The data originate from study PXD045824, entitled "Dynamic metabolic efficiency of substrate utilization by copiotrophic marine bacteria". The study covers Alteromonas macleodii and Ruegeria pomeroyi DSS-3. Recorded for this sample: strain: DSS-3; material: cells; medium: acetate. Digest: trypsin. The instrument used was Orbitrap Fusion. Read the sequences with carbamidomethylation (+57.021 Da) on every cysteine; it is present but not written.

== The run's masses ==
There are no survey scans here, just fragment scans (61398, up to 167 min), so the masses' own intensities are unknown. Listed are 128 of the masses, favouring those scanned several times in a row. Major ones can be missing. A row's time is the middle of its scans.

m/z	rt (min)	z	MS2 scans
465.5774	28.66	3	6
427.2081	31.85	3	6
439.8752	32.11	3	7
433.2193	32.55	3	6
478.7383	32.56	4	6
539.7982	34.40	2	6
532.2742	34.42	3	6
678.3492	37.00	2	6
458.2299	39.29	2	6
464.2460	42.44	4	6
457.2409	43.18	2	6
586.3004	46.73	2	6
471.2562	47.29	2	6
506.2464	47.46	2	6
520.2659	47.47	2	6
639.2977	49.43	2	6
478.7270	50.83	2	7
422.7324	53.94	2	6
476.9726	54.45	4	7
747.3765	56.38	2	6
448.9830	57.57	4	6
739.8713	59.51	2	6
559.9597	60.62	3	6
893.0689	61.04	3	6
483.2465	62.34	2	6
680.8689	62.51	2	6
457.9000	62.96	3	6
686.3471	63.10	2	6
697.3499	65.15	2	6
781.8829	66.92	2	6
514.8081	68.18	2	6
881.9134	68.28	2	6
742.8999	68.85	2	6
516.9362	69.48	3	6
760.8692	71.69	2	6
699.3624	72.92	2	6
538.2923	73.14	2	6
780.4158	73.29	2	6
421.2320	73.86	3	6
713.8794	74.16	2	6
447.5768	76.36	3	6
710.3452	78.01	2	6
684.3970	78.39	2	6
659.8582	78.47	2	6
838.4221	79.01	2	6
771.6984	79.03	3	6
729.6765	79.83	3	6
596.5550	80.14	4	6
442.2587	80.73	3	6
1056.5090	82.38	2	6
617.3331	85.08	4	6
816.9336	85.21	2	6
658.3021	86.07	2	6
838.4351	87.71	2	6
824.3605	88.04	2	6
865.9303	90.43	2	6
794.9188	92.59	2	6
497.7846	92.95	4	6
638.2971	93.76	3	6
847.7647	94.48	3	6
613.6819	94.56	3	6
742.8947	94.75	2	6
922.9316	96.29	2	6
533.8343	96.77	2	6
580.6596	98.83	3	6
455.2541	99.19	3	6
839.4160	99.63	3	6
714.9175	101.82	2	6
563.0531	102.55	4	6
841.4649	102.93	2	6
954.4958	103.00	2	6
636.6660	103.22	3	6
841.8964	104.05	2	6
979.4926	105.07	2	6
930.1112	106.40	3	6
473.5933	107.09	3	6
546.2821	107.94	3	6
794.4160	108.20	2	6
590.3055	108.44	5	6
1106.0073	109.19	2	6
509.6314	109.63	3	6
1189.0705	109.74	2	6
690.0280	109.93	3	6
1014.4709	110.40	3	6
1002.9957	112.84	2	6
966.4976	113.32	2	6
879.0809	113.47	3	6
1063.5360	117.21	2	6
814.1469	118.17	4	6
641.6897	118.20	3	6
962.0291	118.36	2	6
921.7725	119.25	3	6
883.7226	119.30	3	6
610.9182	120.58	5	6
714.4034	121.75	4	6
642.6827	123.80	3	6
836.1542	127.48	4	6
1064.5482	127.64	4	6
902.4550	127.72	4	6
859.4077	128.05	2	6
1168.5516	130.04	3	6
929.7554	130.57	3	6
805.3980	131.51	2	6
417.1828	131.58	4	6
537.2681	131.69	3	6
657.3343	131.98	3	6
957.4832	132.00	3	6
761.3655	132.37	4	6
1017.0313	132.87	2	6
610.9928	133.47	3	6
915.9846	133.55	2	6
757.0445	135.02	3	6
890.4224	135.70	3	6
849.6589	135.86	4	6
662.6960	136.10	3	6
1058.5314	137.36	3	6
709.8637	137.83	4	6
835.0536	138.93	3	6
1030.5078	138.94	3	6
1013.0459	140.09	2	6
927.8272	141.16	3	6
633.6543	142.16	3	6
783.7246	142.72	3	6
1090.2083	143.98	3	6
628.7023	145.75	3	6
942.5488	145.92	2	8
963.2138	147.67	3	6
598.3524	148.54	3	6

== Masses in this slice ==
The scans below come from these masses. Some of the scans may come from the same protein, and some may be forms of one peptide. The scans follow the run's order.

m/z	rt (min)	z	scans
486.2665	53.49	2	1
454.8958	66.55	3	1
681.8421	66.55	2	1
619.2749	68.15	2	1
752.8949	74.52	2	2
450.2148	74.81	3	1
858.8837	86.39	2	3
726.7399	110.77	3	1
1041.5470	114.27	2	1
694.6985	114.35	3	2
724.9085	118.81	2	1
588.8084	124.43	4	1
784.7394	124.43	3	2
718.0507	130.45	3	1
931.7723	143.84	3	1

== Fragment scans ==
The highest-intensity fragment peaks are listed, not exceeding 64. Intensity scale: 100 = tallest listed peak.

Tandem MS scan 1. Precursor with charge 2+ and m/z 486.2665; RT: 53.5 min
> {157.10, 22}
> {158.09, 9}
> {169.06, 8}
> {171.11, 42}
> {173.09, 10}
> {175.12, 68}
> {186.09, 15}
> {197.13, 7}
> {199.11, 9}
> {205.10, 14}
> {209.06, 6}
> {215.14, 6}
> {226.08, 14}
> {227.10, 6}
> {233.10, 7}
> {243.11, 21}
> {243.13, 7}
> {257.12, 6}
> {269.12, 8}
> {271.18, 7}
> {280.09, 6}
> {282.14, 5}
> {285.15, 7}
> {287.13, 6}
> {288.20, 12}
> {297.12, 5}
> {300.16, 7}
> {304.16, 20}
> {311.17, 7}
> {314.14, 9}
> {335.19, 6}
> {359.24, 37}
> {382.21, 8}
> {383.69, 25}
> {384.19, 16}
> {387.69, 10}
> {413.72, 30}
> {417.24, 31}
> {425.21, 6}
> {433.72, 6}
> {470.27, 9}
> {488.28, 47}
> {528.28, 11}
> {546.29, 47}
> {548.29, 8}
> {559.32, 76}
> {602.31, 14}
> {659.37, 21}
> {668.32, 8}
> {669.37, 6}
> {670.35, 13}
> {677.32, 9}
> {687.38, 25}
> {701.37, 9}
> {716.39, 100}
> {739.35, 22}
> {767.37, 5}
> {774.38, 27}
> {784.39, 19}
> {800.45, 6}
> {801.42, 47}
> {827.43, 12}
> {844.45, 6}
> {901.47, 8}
Best match: GLNQAEALR (0.99)
Protein: C4-dicarboxylate transport sensor protein DctB (SPO1891, Q5LS77)
Ions assigned: 559.32 -> y5; 175.12 -> y1; 801.42 -> y7; 488.28 -> y4; 171.11 -> b2; 359.24 -> y3; 687.38 -> y6; 784.39 -> y7-NH3; 670.35 -> y6-NH3; 288.20 -> y2; 158.09 -> y1-NH3; 470.27 -> y4-H2O; 285.15 -> b3; 271.18 -> y2-NH3; 669.37 -> y6-H2O; 335.19 -> y6-H2O²⁺
Probably mixed in: AGQGLEIER (2+, m/z 486.76): 257.12 -> b3; 304.16 -> y2; 314.14 -> b4; 417.24 -> y3; 546.29 -> y4; 659.37 -> y5; 716.39 -> y6; 844.45 -> y7; 901.47 -> y8

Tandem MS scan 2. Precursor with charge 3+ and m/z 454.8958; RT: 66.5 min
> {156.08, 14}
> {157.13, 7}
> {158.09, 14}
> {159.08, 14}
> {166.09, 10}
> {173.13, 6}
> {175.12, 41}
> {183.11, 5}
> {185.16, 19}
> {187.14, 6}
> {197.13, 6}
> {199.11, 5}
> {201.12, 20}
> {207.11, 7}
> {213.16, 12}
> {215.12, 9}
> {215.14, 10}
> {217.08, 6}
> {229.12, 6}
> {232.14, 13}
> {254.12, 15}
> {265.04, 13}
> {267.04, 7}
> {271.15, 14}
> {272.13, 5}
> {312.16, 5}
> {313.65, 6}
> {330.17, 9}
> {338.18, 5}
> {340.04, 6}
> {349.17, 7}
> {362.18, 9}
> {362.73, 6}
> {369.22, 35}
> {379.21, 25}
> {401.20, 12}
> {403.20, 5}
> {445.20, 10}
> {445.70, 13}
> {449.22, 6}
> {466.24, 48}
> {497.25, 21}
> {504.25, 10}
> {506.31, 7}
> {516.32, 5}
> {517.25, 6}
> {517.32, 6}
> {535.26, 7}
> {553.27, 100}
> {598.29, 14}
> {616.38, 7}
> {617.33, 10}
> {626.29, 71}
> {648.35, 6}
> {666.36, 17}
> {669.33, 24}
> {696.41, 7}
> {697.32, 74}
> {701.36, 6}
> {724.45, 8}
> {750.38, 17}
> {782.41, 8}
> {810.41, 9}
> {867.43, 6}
Best match: NRPEEALSSFGR (0.99)
Protein: C4-dicarboxylate transport sensor protein DctB (SPO1891, Q5LS77)
Ions assigned: 553.27 -> y5; 697.32 -> b6; 626.29 -> b5; 466.24 -> y4; 175.12 -> y1; 379.21 -> y3; 669.33 -> a6; 497.25 -> b4; 201.12 -> LS internal; 666.36 -> y6; 254.12 -> b2-NH3; 271.15 -> b2; 158.09 -> y1-NH3; 232.14 -> y2; 401.20 -> EALS internal; 215.12 -> y2-NH3; 362.18 -> y3-NH3; 810.41 -> b7; 782.41 -> a7; 535.26 -> y5-H2O; 349.17 -> b6²⁺; 313.65 -> b5²⁺; 648.35 -> y6-H2O; 173.13 -> LS-CO internal; 183.11 -> LS-H2O internal

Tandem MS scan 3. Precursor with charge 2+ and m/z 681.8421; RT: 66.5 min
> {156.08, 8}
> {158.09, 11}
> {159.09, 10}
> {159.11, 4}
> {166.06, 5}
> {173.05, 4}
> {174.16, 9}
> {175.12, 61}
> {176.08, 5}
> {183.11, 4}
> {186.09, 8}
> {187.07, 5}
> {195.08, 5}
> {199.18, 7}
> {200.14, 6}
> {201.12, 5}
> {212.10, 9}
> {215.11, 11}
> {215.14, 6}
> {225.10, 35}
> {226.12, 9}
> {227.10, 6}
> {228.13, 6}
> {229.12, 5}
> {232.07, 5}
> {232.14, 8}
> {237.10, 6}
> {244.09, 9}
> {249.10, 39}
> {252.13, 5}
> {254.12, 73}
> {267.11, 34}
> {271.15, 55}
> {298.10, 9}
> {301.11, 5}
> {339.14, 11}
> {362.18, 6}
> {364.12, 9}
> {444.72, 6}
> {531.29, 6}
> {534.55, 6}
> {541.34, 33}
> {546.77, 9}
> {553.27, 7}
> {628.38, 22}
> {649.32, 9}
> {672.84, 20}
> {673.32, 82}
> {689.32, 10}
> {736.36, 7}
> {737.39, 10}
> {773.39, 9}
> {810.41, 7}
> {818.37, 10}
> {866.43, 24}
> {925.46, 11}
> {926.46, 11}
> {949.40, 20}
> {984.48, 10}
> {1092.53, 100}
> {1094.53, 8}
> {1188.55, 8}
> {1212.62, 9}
Same neutral mass as scan 2, at another charge and at about the same time. The peaks in common include that scan's b2, b7, y1, y2 and y5.
Best match: NRPEEALSSFGR (0.99)
Protein: C4-dicarboxylate transport sensor protein DctB (SPO1891, Q5LS77)
Ions assigned: 1092.53 -> y10; 673.32 -> precursor-NH3²⁺; 254.12 -> b2-NH3; 175.12 -> y1; 271.15 -> b2; 866.43 -> y8; 672.84 -> precursor-H2O²⁺; 215.11 -> y2-NH3; 158.09 -> y1-NH3; 984.48 -> b9; 737.39 -> y7; 649.32 -> y6-NH3; 546.77 -> y10²⁺; 232.14 -> y2; 1188.55 -> b11; 553.27 -> y5; 810.41 -> b7; 227.10 -> PE internal; 362.18 -> y3-NH3; 201.12 -> LS internal; 183.11 -> LS-H2O internal

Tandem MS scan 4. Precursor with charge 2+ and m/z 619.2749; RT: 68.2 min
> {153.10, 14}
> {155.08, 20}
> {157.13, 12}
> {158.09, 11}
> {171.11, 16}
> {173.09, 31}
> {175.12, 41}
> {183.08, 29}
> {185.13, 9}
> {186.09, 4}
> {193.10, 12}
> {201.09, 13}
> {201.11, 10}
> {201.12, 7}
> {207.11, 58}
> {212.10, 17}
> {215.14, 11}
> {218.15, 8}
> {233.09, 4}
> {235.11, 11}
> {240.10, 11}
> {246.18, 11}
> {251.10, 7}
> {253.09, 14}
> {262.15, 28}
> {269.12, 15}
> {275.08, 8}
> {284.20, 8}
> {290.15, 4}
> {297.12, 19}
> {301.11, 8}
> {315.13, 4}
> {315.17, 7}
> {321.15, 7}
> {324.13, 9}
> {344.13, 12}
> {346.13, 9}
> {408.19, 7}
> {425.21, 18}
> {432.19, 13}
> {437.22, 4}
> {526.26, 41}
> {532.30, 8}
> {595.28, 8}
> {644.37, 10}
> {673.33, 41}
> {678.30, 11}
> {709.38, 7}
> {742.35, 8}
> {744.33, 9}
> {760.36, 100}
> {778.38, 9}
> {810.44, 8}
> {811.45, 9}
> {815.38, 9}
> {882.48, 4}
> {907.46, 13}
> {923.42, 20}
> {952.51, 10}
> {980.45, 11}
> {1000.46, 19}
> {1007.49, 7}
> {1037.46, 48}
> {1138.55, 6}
Best match: EAGGYSFTYSR (0.99)
Protein: C4-dicarboxylate transport sensor protein DctB (SPO1891, Q5LS77)
Ions assigned: 760.36 -> y6; 207.11 -> SF-CO internal; 1037.46 -> y9; 673.33 -> y5; 526.26 -> y4; 175.12 -> y1; 173.09 -> a2; 183.08 -> b2-H2O; 262.15 -> y2; 923.42 -> y7; 297.12 -> b4-H2O; 425.21 -> y3; 201.09 -> b2; 240.10 -> b3-H2O; 158.09 -> y1-NH3; 235.11 -> SF internal; 980.45 -> y8; 742.35 -> y6-H2O; 251.10 -> YS internal; 408.19 -> y3-NH3; 315.13 -> b4; 233.09 -> YS-H2O internal; 186.09 -> AGG internal

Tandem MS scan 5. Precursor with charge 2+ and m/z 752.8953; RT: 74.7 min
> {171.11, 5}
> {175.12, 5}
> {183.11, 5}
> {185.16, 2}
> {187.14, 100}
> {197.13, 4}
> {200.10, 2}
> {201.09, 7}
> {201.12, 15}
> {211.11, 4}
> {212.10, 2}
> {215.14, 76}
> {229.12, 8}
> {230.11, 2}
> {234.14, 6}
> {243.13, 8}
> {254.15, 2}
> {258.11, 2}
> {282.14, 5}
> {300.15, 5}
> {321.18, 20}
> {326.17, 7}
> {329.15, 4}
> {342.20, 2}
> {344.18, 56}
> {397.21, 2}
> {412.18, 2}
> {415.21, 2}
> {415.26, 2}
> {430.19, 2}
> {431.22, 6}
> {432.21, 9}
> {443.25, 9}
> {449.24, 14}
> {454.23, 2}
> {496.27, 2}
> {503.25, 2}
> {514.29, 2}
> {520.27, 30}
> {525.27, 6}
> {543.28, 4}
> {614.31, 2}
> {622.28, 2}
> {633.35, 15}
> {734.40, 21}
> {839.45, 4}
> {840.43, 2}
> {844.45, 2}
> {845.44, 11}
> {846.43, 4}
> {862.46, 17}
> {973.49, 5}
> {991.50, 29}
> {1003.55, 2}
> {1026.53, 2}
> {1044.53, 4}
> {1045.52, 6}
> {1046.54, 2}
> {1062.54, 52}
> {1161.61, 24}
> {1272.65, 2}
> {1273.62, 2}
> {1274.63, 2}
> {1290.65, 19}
Best match: TLEVAEQTLAQSSK (0.99)
Protein: C4-dicarboxylate transport sensor protein DctB (SPO1891, Q5LS77)
Ions assigned: 187.14 -> a2; 215.14 -> b2; 344.18 -> b3; 1062.54 -> y10; 520.27 -> y5; 991.50 -> y9; 1161.61 -> y11; 734.40 -> y7; 321.18 -> y3; 1290.65 -> y12; 862.46 -> y8; 633.35 -> y6; 201.12 -> EV-CO internal; 449.24 -> y4; 845.44 -> y8-NH3; 443.25 -> b4; 432.21 -> y4-NH3; 229.12 -> EV internal; 243.13 -> LE internal; 201.09 -> AE internal; 326.17 -> b3-H2O; 234.14 -> y2; 431.22 -> y4-H2O; 1045.52 -> y10-NH3; 300.15 -> EVA internal; 171.11 -> VA internal; 973.49 -> y9-H2O; 282.14 -> EVA-H2O internal; 1044.53 -> y10-H2O; 211.11 -> EV-H2O internal; 197.13 -> b2-H2O; 329.15 -> AEQ internal; 514.29 -> b5; 1272.65 -> y12-H2O; 496.27 -> b5-H2O; 200.10 -> AQ internal; 258.11 -> EQ internal; 844.45 -> y8-H2O; 430.19 -> AEQT internal; 1274.63 -> y12-NH3 iso1; 342.20 -> LEV internal; 1273.62 -> y12-NH3; 230.11 -> QT internal; 212.10 -> QT-H2O internal; 503.25 -> y5-NH3

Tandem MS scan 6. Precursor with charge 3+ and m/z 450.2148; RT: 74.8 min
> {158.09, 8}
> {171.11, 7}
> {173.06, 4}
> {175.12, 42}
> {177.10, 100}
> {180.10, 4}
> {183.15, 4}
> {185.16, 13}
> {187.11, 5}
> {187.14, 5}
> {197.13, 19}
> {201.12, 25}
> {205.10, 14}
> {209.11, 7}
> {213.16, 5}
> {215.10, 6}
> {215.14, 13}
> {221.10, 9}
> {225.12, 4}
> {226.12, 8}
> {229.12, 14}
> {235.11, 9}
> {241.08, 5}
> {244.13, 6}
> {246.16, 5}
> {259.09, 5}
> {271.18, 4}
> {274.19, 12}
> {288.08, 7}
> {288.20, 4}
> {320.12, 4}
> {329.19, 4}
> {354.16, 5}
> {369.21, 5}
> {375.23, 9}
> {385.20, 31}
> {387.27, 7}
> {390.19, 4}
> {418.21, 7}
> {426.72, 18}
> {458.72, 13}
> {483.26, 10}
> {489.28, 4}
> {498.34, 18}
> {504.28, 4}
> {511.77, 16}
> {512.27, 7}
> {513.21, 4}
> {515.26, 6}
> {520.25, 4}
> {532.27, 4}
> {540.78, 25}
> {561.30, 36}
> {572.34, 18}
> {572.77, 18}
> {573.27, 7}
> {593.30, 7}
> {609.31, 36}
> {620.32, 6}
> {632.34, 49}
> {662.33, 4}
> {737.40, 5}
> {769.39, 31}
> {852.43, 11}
Best match: GFDLM(+15.99)HAGESIR (0.99)
Protein: S-(hydroxymethyl)glutathione dehydrogenase (SPO3850, Q5LLS1)
Ions assigned: 177.10 -> a2; 632.34 -> y6; 175.12 -> y1; 561.30 -> y5; 385.20 -> y7²⁺; 769.39 -> y7; 540.78 -> y10-CH4SO²⁺; 201.12 -> SI internal; 572.77 -> y10²⁺; 426.72 -> y8-CH4SO²⁺; 229.12 -> DL internal; 205.10 -> b2; 458.72 -> y8²⁺; 852.43 -> y8-CH4SO; 483.26 -> y9-CH4SO²⁺; 375.23 -> y3; 158.09 -> y1-NH3; 515.26 -> y9²⁺; 244.13 -> y4-NH3²⁺; 504.28 -> y4; 320.12 -> b3; 271.18 -> y2-NH3; 288.20 -> y2; 513.21 -> DLM(+15.99)H internal

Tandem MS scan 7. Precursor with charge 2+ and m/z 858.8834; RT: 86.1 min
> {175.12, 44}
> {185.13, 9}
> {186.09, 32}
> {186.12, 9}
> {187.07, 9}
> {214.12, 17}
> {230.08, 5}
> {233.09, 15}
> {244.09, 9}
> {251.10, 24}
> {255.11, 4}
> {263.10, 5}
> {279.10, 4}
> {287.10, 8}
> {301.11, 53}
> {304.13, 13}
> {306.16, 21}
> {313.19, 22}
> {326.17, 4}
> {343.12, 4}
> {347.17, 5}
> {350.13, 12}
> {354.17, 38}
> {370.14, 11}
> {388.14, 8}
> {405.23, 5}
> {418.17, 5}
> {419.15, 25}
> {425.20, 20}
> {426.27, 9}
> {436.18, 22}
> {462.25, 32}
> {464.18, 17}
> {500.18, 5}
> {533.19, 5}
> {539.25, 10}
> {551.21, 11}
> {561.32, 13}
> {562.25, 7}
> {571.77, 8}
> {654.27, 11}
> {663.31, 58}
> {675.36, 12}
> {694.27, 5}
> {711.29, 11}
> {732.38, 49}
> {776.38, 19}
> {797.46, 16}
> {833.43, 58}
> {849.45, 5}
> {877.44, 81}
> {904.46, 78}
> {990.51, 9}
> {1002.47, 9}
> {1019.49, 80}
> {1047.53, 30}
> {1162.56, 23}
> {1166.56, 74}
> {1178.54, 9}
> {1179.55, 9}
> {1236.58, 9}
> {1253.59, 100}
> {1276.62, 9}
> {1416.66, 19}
Best match: GGADYSFDATGNVGVMR (0.99)
Protein: S-(hydroxymethyl)glutathione dehydrogenase (SPO3850, Q5LLS1)
Ions assigned: 1253.59 -> y12; 1019.49 -> y10; 904.46 -> y9; 1166.56 -> y11; 833.43 -> y8; 301.11 -> b4; 732.38 -> y7; 175.12 -> y1; 186.09 -> b3; 462.25 -> y4; 251.10 -> YS internal; 436.18 -> a5; 306.16 -> y2; 1416.66 -> y13; 464.18 -> b5; 214.12 -> NV internal; 233.09 -> YS-H2O internal; 561.32 -> y5; 675.36 -> y6; 350.13 -> ADY internal; 551.21 -> b6; 244.09 -> GAD internal; 186.12 -> NV-CO internal; 1002.47 -> y10-NH3; 187.07 -> AD internal; 405.23 -> y3; 533.19 -> b6-H2O; 263.10 -> FD internal; 279.10 -> DY internal

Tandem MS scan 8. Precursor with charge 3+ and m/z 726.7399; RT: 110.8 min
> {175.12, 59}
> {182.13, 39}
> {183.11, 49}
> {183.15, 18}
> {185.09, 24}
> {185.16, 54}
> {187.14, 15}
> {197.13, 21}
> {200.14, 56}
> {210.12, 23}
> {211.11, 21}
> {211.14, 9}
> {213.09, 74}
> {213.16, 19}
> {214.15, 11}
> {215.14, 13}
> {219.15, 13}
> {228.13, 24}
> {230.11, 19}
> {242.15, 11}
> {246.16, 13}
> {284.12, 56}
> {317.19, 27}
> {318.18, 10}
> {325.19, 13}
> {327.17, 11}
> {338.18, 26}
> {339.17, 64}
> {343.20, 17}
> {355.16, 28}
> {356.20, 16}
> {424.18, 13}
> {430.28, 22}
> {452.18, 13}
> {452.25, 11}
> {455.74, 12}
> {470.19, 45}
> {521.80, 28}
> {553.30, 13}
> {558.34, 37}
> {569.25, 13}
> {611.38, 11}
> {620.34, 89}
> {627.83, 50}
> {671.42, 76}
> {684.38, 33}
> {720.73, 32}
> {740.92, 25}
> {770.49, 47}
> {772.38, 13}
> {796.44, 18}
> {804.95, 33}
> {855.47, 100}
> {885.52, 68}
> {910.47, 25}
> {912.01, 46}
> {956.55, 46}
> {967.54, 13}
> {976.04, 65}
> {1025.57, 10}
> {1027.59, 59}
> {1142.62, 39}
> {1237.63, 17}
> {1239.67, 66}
Best match: QVQITQILPDRPVLVMGDR (0.99)
Protein: C4-dicarboxylate transport sensor protein DctB (SPO1891, Q5LS77)
Ions assigned: 855.47 -> y15²⁺; 976.04 -> y17²⁺; 339.17 -> b3-NH3; 175.12 -> y1; 200.14 -> a2; 627.83 -> y11²⁺; 912.01 -> y16²⁺; 684.38 -> y12²⁺; 804.95 -> y14²⁺; 720.73 -> precursor-H2O³⁺; 521.80 -> y9²⁺; 338.18 -> b3-H2O; 740.92 -> y13²⁺; 228.13 -> b2; 210.12 -> b2-H2O; 211.11 -> b2-NH3; 796.44 -> y14-NH3²⁺; 1237.63 -> y11-NH3; 343.20 -> QIT internal; 356.20 -> b3; 967.54 -> y17-NH3²⁺; 553.30 -> b5-NH3; 325.19 -> QIT-H2O internal; 452.25 -> b4-NH3; 1025.57 -> y18²⁺

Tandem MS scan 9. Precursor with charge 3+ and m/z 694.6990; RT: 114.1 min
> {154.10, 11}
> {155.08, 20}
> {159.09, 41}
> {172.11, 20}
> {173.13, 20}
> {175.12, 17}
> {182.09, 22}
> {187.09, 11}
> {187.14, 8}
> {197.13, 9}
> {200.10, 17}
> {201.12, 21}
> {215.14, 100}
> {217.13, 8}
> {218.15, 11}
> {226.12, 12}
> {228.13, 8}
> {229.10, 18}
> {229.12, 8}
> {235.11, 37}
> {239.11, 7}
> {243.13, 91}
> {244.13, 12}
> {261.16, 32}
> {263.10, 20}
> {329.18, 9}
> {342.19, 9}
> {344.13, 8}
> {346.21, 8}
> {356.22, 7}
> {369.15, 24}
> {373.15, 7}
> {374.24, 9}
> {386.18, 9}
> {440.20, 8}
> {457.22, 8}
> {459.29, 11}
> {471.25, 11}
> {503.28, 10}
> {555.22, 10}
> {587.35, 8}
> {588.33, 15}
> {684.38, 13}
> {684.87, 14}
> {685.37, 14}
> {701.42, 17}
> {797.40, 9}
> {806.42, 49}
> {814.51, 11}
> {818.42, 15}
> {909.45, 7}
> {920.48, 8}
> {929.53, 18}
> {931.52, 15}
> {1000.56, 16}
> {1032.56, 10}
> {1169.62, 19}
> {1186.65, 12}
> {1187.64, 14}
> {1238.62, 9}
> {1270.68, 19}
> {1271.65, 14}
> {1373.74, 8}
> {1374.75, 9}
Best match: IEIDPMITHTLSLDEINK (0.99)
Protein: S-(hydroxymethyl)glutathione dehydrogenase (SPO3850, Q5LLS1)
Ions assigned: 215.14 -> a2; 243.13 -> b2; 806.42 -> y14²⁺; 261.16 -> y2; 1169.62 -> y10; 1270.68 -> y11; 818.42 -> y7; 931.52 -> y8; 244.13 -> y2-NH3; 471.25 -> b4; 503.28 -> y4; 1032.56 -> y9; 342.19 -> PMI internal; 374.24 -> y3; 344.13 -> DPM internal; 920.48 -> y16²⁺; 457.22 -> IDPM internal; 356.22 -> b3

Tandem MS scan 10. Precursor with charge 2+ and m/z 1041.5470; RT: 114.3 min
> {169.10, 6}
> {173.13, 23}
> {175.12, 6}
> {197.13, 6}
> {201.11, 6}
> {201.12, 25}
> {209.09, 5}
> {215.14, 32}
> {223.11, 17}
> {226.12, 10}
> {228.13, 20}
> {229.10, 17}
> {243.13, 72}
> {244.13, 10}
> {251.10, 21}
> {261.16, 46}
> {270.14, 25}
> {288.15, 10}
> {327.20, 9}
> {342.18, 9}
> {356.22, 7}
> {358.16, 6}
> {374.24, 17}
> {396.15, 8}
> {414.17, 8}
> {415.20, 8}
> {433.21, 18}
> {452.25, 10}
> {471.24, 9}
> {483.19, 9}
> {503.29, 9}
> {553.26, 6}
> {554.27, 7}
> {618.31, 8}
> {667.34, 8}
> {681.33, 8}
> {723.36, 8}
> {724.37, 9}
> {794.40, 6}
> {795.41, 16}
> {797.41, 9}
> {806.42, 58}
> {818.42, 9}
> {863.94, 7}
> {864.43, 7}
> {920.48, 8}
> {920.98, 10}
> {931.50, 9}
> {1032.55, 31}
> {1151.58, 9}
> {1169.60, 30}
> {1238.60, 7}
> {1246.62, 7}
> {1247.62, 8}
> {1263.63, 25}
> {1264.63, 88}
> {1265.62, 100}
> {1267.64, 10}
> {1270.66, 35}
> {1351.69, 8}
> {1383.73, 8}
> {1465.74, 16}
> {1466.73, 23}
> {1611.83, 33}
Same neutral mass as scan 9, at another charge and at about the same time. Recurring here: that scan's y3, y4, y7, y9, y10, y11, y14²⁺ and y16²⁺.
Best match: IEIDPMITHTLSLDEINK (0.99)
Protein: S-(hydroxymethyl)glutathione dehydrogenase (SPO3850, Q5LLS1)
Ions assigned: 243.13 -> b2; 806.42 -> y14²⁺; 261.16 -> y2; 1270.66 -> y11; 1611.83 -> y14; 215.14 -> a2; 1032.55 -> y9; 1169.60 -> y10; 201.12 -> LS internal; 173.13 -> LS-CO internal; 228.13 -> IN internal; 229.10 -> PM internal; 374.24 -> y3; 244.13 -> y2-NH3; 920.98 -> y16²⁺ iso1; 503.29 -> y4; 931.50 -> y8; 1151.58 -> b10; 818.42 -> y7; 471.24 -> b4; 797.41 -> y14-H2O²⁺; 342.18 -> PMI internal; 618.31 -> y5; 681.33 -> b6-H2O; 920.48 -> y16²⁺; 1383.73 -> y12; 667.34 -> b12-H2O²⁺; 1351.69 -> b12; 356.22 -> b3; 863.94 -> y15²⁺; 201.11 -> PM-CO internal; 794.40 -> b7-H2O; 358.16 -> EID internal

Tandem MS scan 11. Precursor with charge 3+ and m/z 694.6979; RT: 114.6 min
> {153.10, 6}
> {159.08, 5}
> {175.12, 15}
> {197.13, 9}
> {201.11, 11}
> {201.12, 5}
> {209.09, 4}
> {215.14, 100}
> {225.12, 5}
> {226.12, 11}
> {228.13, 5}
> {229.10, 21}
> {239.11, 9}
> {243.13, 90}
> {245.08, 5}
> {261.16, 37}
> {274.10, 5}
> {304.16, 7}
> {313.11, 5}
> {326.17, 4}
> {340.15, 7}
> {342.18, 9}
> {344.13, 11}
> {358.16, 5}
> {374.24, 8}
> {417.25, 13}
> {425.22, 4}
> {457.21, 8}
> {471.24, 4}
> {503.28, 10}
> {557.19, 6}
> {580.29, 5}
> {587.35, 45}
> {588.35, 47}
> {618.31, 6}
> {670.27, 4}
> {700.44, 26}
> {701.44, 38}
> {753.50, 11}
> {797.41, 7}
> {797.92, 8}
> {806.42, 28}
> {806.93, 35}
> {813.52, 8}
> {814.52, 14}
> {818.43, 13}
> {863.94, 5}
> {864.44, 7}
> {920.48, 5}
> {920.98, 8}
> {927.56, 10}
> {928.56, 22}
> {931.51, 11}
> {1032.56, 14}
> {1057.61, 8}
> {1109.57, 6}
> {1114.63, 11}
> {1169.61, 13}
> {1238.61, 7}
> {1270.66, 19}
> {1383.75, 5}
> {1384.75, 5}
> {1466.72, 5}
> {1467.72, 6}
The same precursor as scan 9. Shared peaks include scan 9's y4, y7, y8, y9, y10, y11, y14²⁺ and y16²⁺.
Best match: IEIDPMITHTLSLDEINK (0.99)
Protein: S-(hydroxymethyl)glutathione dehydrogenase (SPO3850, Q5LLS1)
Ions assigned: 215.14 -> a2; 243.13 -> b2; 261.16 -> y2; 806.93 -> y14²⁺ iso1; 806.42 -> y14²⁺; 229.10 -> PM internal; 1270.66 -> y11; 1032.56 -> y9; 1169.61 -> y10; 818.43 -> y7; 344.13 -> DPM internal; 201.11 -> PM-CO internal; 931.51 -> y8; 503.28 -> y4; 239.11 -> TH internal; 342.18 -> PMI internal; 374.24 -> y3; 797.92 -> y14-H2O²⁺ iso1; 457.21 -> IDPM internal; 920.98 -> y16²⁺ iso1; 864.44 -> y15²⁺ iso1; 340.15 -> EID-H2O internal; 797.41 -> y14-H2O²⁺; 618.31 -> y5; 358.16 -> EID internal; 228.13 -> IN internal; 580.29 -> PMITH internal; 920.48 -> y16²⁺; 225.12 -> b2-H2O; 201.12 -> LS internal; 245.08 -> DE internal; 863.94 -> y15²⁺; 1384.75 -> y12 iso1; 1383.75 -> y12; 471.24 -> b4; 326.17 -> IDP internal

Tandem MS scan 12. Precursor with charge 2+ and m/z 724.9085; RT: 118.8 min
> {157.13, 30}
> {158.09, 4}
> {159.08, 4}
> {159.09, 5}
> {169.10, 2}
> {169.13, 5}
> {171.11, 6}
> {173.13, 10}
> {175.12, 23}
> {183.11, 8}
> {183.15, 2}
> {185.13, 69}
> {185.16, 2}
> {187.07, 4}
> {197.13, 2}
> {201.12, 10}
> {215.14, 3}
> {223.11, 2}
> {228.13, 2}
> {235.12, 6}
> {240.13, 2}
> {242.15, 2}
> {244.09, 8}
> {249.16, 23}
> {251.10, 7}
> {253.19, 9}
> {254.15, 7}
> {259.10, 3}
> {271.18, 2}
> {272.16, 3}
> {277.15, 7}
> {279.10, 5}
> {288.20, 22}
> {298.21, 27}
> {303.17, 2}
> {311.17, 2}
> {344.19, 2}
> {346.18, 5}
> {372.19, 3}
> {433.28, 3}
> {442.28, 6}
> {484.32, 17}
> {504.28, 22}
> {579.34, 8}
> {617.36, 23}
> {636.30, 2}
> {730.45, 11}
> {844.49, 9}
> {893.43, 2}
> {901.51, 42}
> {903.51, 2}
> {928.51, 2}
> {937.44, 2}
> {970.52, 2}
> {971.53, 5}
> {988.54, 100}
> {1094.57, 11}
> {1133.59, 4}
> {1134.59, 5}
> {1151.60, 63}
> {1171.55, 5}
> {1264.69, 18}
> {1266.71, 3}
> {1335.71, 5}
Best match: LALYSGNLLSELR (0.99)
Protein: C4-dicarboxylate transport sensor protein DctB (SPO1891, Q5LS77)
Ions assigned: 988.54 -> y9; 185.13 -> b2; 1151.60 -> y10; 901.51 -> y8; 157.13 -> a2; 298.21 -> b3; 175.12 -> y1; 249.16 -> LY-CO internal; 617.36 -> y5; 504.28 -> y4; 288.20 -> y2; 1264.69 -> y11; 730.45 -> y6; 173.13 -> LS-CO internal; 201.12 -> LS internal; 844.49 -> y7; 183.11 -> LS-H2O internal; 277.15 -> LY internal; 251.10 -> YS internal; 1134.59 -> y10-NH3; 1335.71 -> y12; 1133.59 -> y10-H2O; 158.09 -> y1-NH3; 259.10 -> SGN internal; 372.19 -> SGNL internal; 970.52 -> y9-H2O; 928.51 -> b9-NH3; 223.11 -> YS-CO internal; 228.13 -> NL internal; 271.18 -> y2-NH3

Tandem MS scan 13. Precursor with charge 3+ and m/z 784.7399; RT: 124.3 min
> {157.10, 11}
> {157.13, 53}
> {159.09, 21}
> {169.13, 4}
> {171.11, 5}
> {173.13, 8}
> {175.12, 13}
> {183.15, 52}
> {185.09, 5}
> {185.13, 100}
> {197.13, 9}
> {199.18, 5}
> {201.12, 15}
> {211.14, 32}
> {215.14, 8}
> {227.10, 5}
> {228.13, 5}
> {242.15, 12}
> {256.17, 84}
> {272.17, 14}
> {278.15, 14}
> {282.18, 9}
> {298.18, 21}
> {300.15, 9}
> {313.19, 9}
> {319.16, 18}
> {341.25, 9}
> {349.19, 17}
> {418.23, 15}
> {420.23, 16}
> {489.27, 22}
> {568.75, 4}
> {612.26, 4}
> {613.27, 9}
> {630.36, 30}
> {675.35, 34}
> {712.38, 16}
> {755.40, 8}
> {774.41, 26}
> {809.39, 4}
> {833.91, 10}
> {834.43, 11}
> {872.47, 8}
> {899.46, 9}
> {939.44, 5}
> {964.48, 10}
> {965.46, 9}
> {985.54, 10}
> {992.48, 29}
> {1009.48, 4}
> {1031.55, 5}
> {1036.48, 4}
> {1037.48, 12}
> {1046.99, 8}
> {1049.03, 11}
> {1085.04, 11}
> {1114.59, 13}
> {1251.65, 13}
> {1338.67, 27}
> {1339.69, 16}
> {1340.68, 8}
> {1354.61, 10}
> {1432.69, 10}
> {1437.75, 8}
Best match: LAALGEMSAAVSHELNQPLAAMK (0.99)
Protein: C4-dicarboxylate transport sensor protein DctB (SPO1891, Q5LS77)
Ions assigned: 185.13 -> b2; 256.17 -> b3; 157.13 -> a2; 183.15 -> PL-CO internal; 211.14 -> PL internal; 630.36 -> y6; 992.48 -> y19²⁺; 1338.67 -> y12; 349.19 -> y3; 420.23 -> y4; 278.15 -> y2; 1114.59 -> y10; 1251.65 -> y11; 242.15 -> ALG internal; 1049.03 -> y20²⁺; 985.54 -> y9; 300.15 -> LGE internal; 282.18 -> PLA internal; 899.46 -> y17²⁺; 313.19 -> AALG internal; 1437.75 -> y13; 872.47 -> y8; 228.13 -> LN internal; 171.11 -> LG internal
Probably mixed in: GVPISPFDGHGQPYHIAGSDASGIVWAVGDK (4+, m/z 784.38): 157.10 -> b2; 319.16 -> y3; 418.23 -> y4; 489.27 -> y5; 675.35 -> y6; 774.41 -> y7; 1031.55 -> y10

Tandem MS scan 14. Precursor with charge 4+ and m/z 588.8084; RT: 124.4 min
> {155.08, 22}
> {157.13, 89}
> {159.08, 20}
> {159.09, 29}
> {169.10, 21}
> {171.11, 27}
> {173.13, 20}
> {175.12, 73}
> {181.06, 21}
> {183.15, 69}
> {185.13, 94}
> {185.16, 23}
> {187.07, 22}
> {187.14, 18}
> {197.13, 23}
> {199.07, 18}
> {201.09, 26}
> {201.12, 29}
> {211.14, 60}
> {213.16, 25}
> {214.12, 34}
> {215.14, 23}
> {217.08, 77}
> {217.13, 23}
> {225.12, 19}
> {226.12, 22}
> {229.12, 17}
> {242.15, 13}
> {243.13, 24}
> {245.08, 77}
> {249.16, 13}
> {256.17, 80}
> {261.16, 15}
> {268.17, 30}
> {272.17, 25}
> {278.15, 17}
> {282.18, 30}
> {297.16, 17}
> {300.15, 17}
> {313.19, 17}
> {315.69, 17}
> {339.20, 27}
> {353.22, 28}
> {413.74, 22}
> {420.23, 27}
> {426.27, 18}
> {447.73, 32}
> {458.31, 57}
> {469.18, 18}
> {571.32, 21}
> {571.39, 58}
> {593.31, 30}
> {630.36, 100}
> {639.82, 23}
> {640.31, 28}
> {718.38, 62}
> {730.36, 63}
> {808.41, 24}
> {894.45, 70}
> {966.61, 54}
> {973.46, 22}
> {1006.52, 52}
Same neutral mass as scan 13, in a different charge state and at about the same time. The peaks in common include that scan's b2, b3, y2, y4 and y6.
Best match: LAALGEMSAAVSHELNQPLAAMK (0.90)
Protein: C4-dicarboxylate transport sensor protein DctB (SPO1891, Q5LS77)
Ions assigned: 630.36 -> y6; 185.13 -> b2; 157.13 -> a2; 256.17 -> b3; 282.18 -> PLA internal; 353.22 -> PLAA internal; 339.20 -> QPL internal; 420.23 -> y4; 426.27 -> b5; 300.15 -> LGE internal; 278.15 -> y2; 315.69 -> y6²⁺; 313.19 -> AALG internal; 242.15 -> ALG internal

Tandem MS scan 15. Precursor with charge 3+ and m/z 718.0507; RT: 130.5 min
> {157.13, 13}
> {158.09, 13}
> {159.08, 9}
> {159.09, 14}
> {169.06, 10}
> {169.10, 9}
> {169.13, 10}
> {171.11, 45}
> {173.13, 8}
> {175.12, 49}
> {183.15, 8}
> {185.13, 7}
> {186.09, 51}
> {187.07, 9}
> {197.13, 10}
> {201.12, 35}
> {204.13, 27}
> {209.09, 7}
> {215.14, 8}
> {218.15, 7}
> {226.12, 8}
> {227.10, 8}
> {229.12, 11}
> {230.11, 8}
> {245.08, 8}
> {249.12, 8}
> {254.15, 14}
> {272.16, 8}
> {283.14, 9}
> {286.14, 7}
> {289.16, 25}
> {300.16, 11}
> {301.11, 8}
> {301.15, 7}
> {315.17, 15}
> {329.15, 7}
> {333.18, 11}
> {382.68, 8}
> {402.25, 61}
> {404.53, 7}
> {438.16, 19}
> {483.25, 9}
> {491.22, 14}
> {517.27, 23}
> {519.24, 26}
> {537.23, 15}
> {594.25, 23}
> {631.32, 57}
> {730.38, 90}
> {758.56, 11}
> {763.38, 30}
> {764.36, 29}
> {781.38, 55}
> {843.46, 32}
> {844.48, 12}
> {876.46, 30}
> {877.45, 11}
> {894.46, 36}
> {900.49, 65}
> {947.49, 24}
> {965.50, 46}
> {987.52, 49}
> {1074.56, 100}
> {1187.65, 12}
Best match: QPGDGVGLGLAISSGIVNDLGGR (0.99)
Protein: C4-dicarboxylate transport sensor protein DctB (SPO1891, Q5LS77)
Ions assigned: 1074.56 -> y11; 730.38 -> y7; 900.49 -> y9; 402.25 -> y4; 631.32 -> y6; 781.38 -> b9; 175.12 -> y1; 987.52 -> y10; 965.50 -> b11; 171.11 -> GL internal; 894.46 -> b10; 201.12 -> IS internal; 843.46 -> y8; 763.38 -> b9-H2O; 876.46 -> b10-H2O; 764.36 -> b9-NH3; 289.16 -> y3; 947.49 -> b11-H2O; 517.27 -> y5; 594.25 -> b7-NH3; 438.16 -> b5-NH3; 537.23 -> b6-NH3; 254.15 -> AIS-H2O internal; 157.13 -> LA-CO internal; 158.09 -> y1-NH3; 1187.65 -> y12; 229.12 -> DL internal; 877.45 -> b10-NH3; 283.14 -> b3; 173.13 -> IS-CO internal; 226.12 -> b2; 272.16 -> AIS internal; 286.14 -> DLG internal; 209.09 -> b2-NH3; 185.13 -> LA internal; 329.15 -> VND internal

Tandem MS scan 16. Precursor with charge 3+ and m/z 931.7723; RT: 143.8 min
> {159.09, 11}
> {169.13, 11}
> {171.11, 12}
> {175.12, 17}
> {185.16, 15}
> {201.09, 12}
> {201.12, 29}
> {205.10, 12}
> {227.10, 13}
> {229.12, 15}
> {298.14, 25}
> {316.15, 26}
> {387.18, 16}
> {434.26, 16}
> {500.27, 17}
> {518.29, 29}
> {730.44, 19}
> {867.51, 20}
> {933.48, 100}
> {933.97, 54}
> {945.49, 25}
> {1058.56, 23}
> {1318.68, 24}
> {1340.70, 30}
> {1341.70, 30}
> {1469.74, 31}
Best match: FGM(+15.99)TDFVNPAEVEGDMVAHLVELTR (0.90)
Protein: S-(hydroxymethyl)glutathione dehydrogenase (SPO3850, Q5LLS1)
Ions assigned: 933.48 -> y17²⁺; 1469.74 -> y13; 1341.70 -> y12 iso1; 1340.70 -> y12; 518.29 -> y4; 201.12 -> EV-CO internal; 298.14 -> PAE internal; 867.51 -> y7; 730.44 -> y6; 175.12 -> y1; 434.26 -> y7²⁺; 229.12 -> EV internal; 171.11 -> VA internal; 205.10 -> b2; 201.09 -> AE internal

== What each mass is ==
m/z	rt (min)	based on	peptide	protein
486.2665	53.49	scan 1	GLNQAEALR	C4-dicarboxylate transport sensor protein DctB (Q5LS77)
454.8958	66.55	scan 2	NRPEEALSSFGR	C4-dicarboxylate transport sensor protein DctB (Q5LS77)
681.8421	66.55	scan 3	NRPEEALSSFGR	C4-dicarboxylate transport sensor protein DctB (Q5LS77)
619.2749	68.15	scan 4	EAGGYSFTYSR	C4-dicarboxylate transport sensor protein DctB (Q5LS77)
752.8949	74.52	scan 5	TLEVAEQTLAQSSK	C4-dicarboxylate transport sensor protein DctB (Q5LS77)
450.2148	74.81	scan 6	GFDLM(+15.99)HAGESIR	S-(hydroxymethyl)glutathione dehydrogenase (Q5LLS1)
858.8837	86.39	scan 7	GGADYSFDATGNVGVMR	S-(hydroxymethyl)glutathione dehydrogenase (Q5LLS1)
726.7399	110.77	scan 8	QVQITQILPDRPVLVMGDR	C4-dicarboxylate transport sensor protein DctB (Q5LS77)
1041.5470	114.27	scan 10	IEIDPMITHTLSLDEINK	S-(hydroxymethyl)glutathione dehydrogenase (Q5LLS1)
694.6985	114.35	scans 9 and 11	IEIDPMITHTLSLDEINK	S-(hydroxymethyl)glutathione dehydrogenase (Q5LLS1)
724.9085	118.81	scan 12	LALYSGNLLSELR	C4-dicarboxylate transport sensor protein DctB (Q5LS77)
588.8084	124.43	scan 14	LAALGEMSAAVSHELNQPLAAMK	C4-dicarboxylate transport sensor protein DctB (Q5LS77)
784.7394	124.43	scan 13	LAALGEMSAAVSHELNQPLAAMK	C4-dicarboxylate transport sensor protein DctB (Q5LS77)
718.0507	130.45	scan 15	QPGDGVGLGLAISSGIVNDLGGR	C4-dicarboxylate transport sensor protein DctB (Q5LS77)
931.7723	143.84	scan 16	FGM(+15.99)TDFVNPAEVEGDMVAHLVELTR	S-(hydroxymethyl)glutathione dehydrogenase (Q5LLS1)

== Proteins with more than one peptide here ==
- Scans 1, 2, 3, 4, 5, 8, 12, 13, 14 and 15: 8 peptides of C4-dicarboxylate transport sensor protein DctB (SPO1891, Q5LS77). These scans cover residues 61-73, 161-171, 222-230, 349-385, 398-409, 459-477 and 539-561 of its 589 residues.
- Scans 6, 7, 9, 10, 11 and 16: 4 peptides of S-(hydroxymethyl)glutathione dehydrogenase (SPO3850, Q5LLS1). These scans cover residues 231-272 and 336-365 of its 370 residues.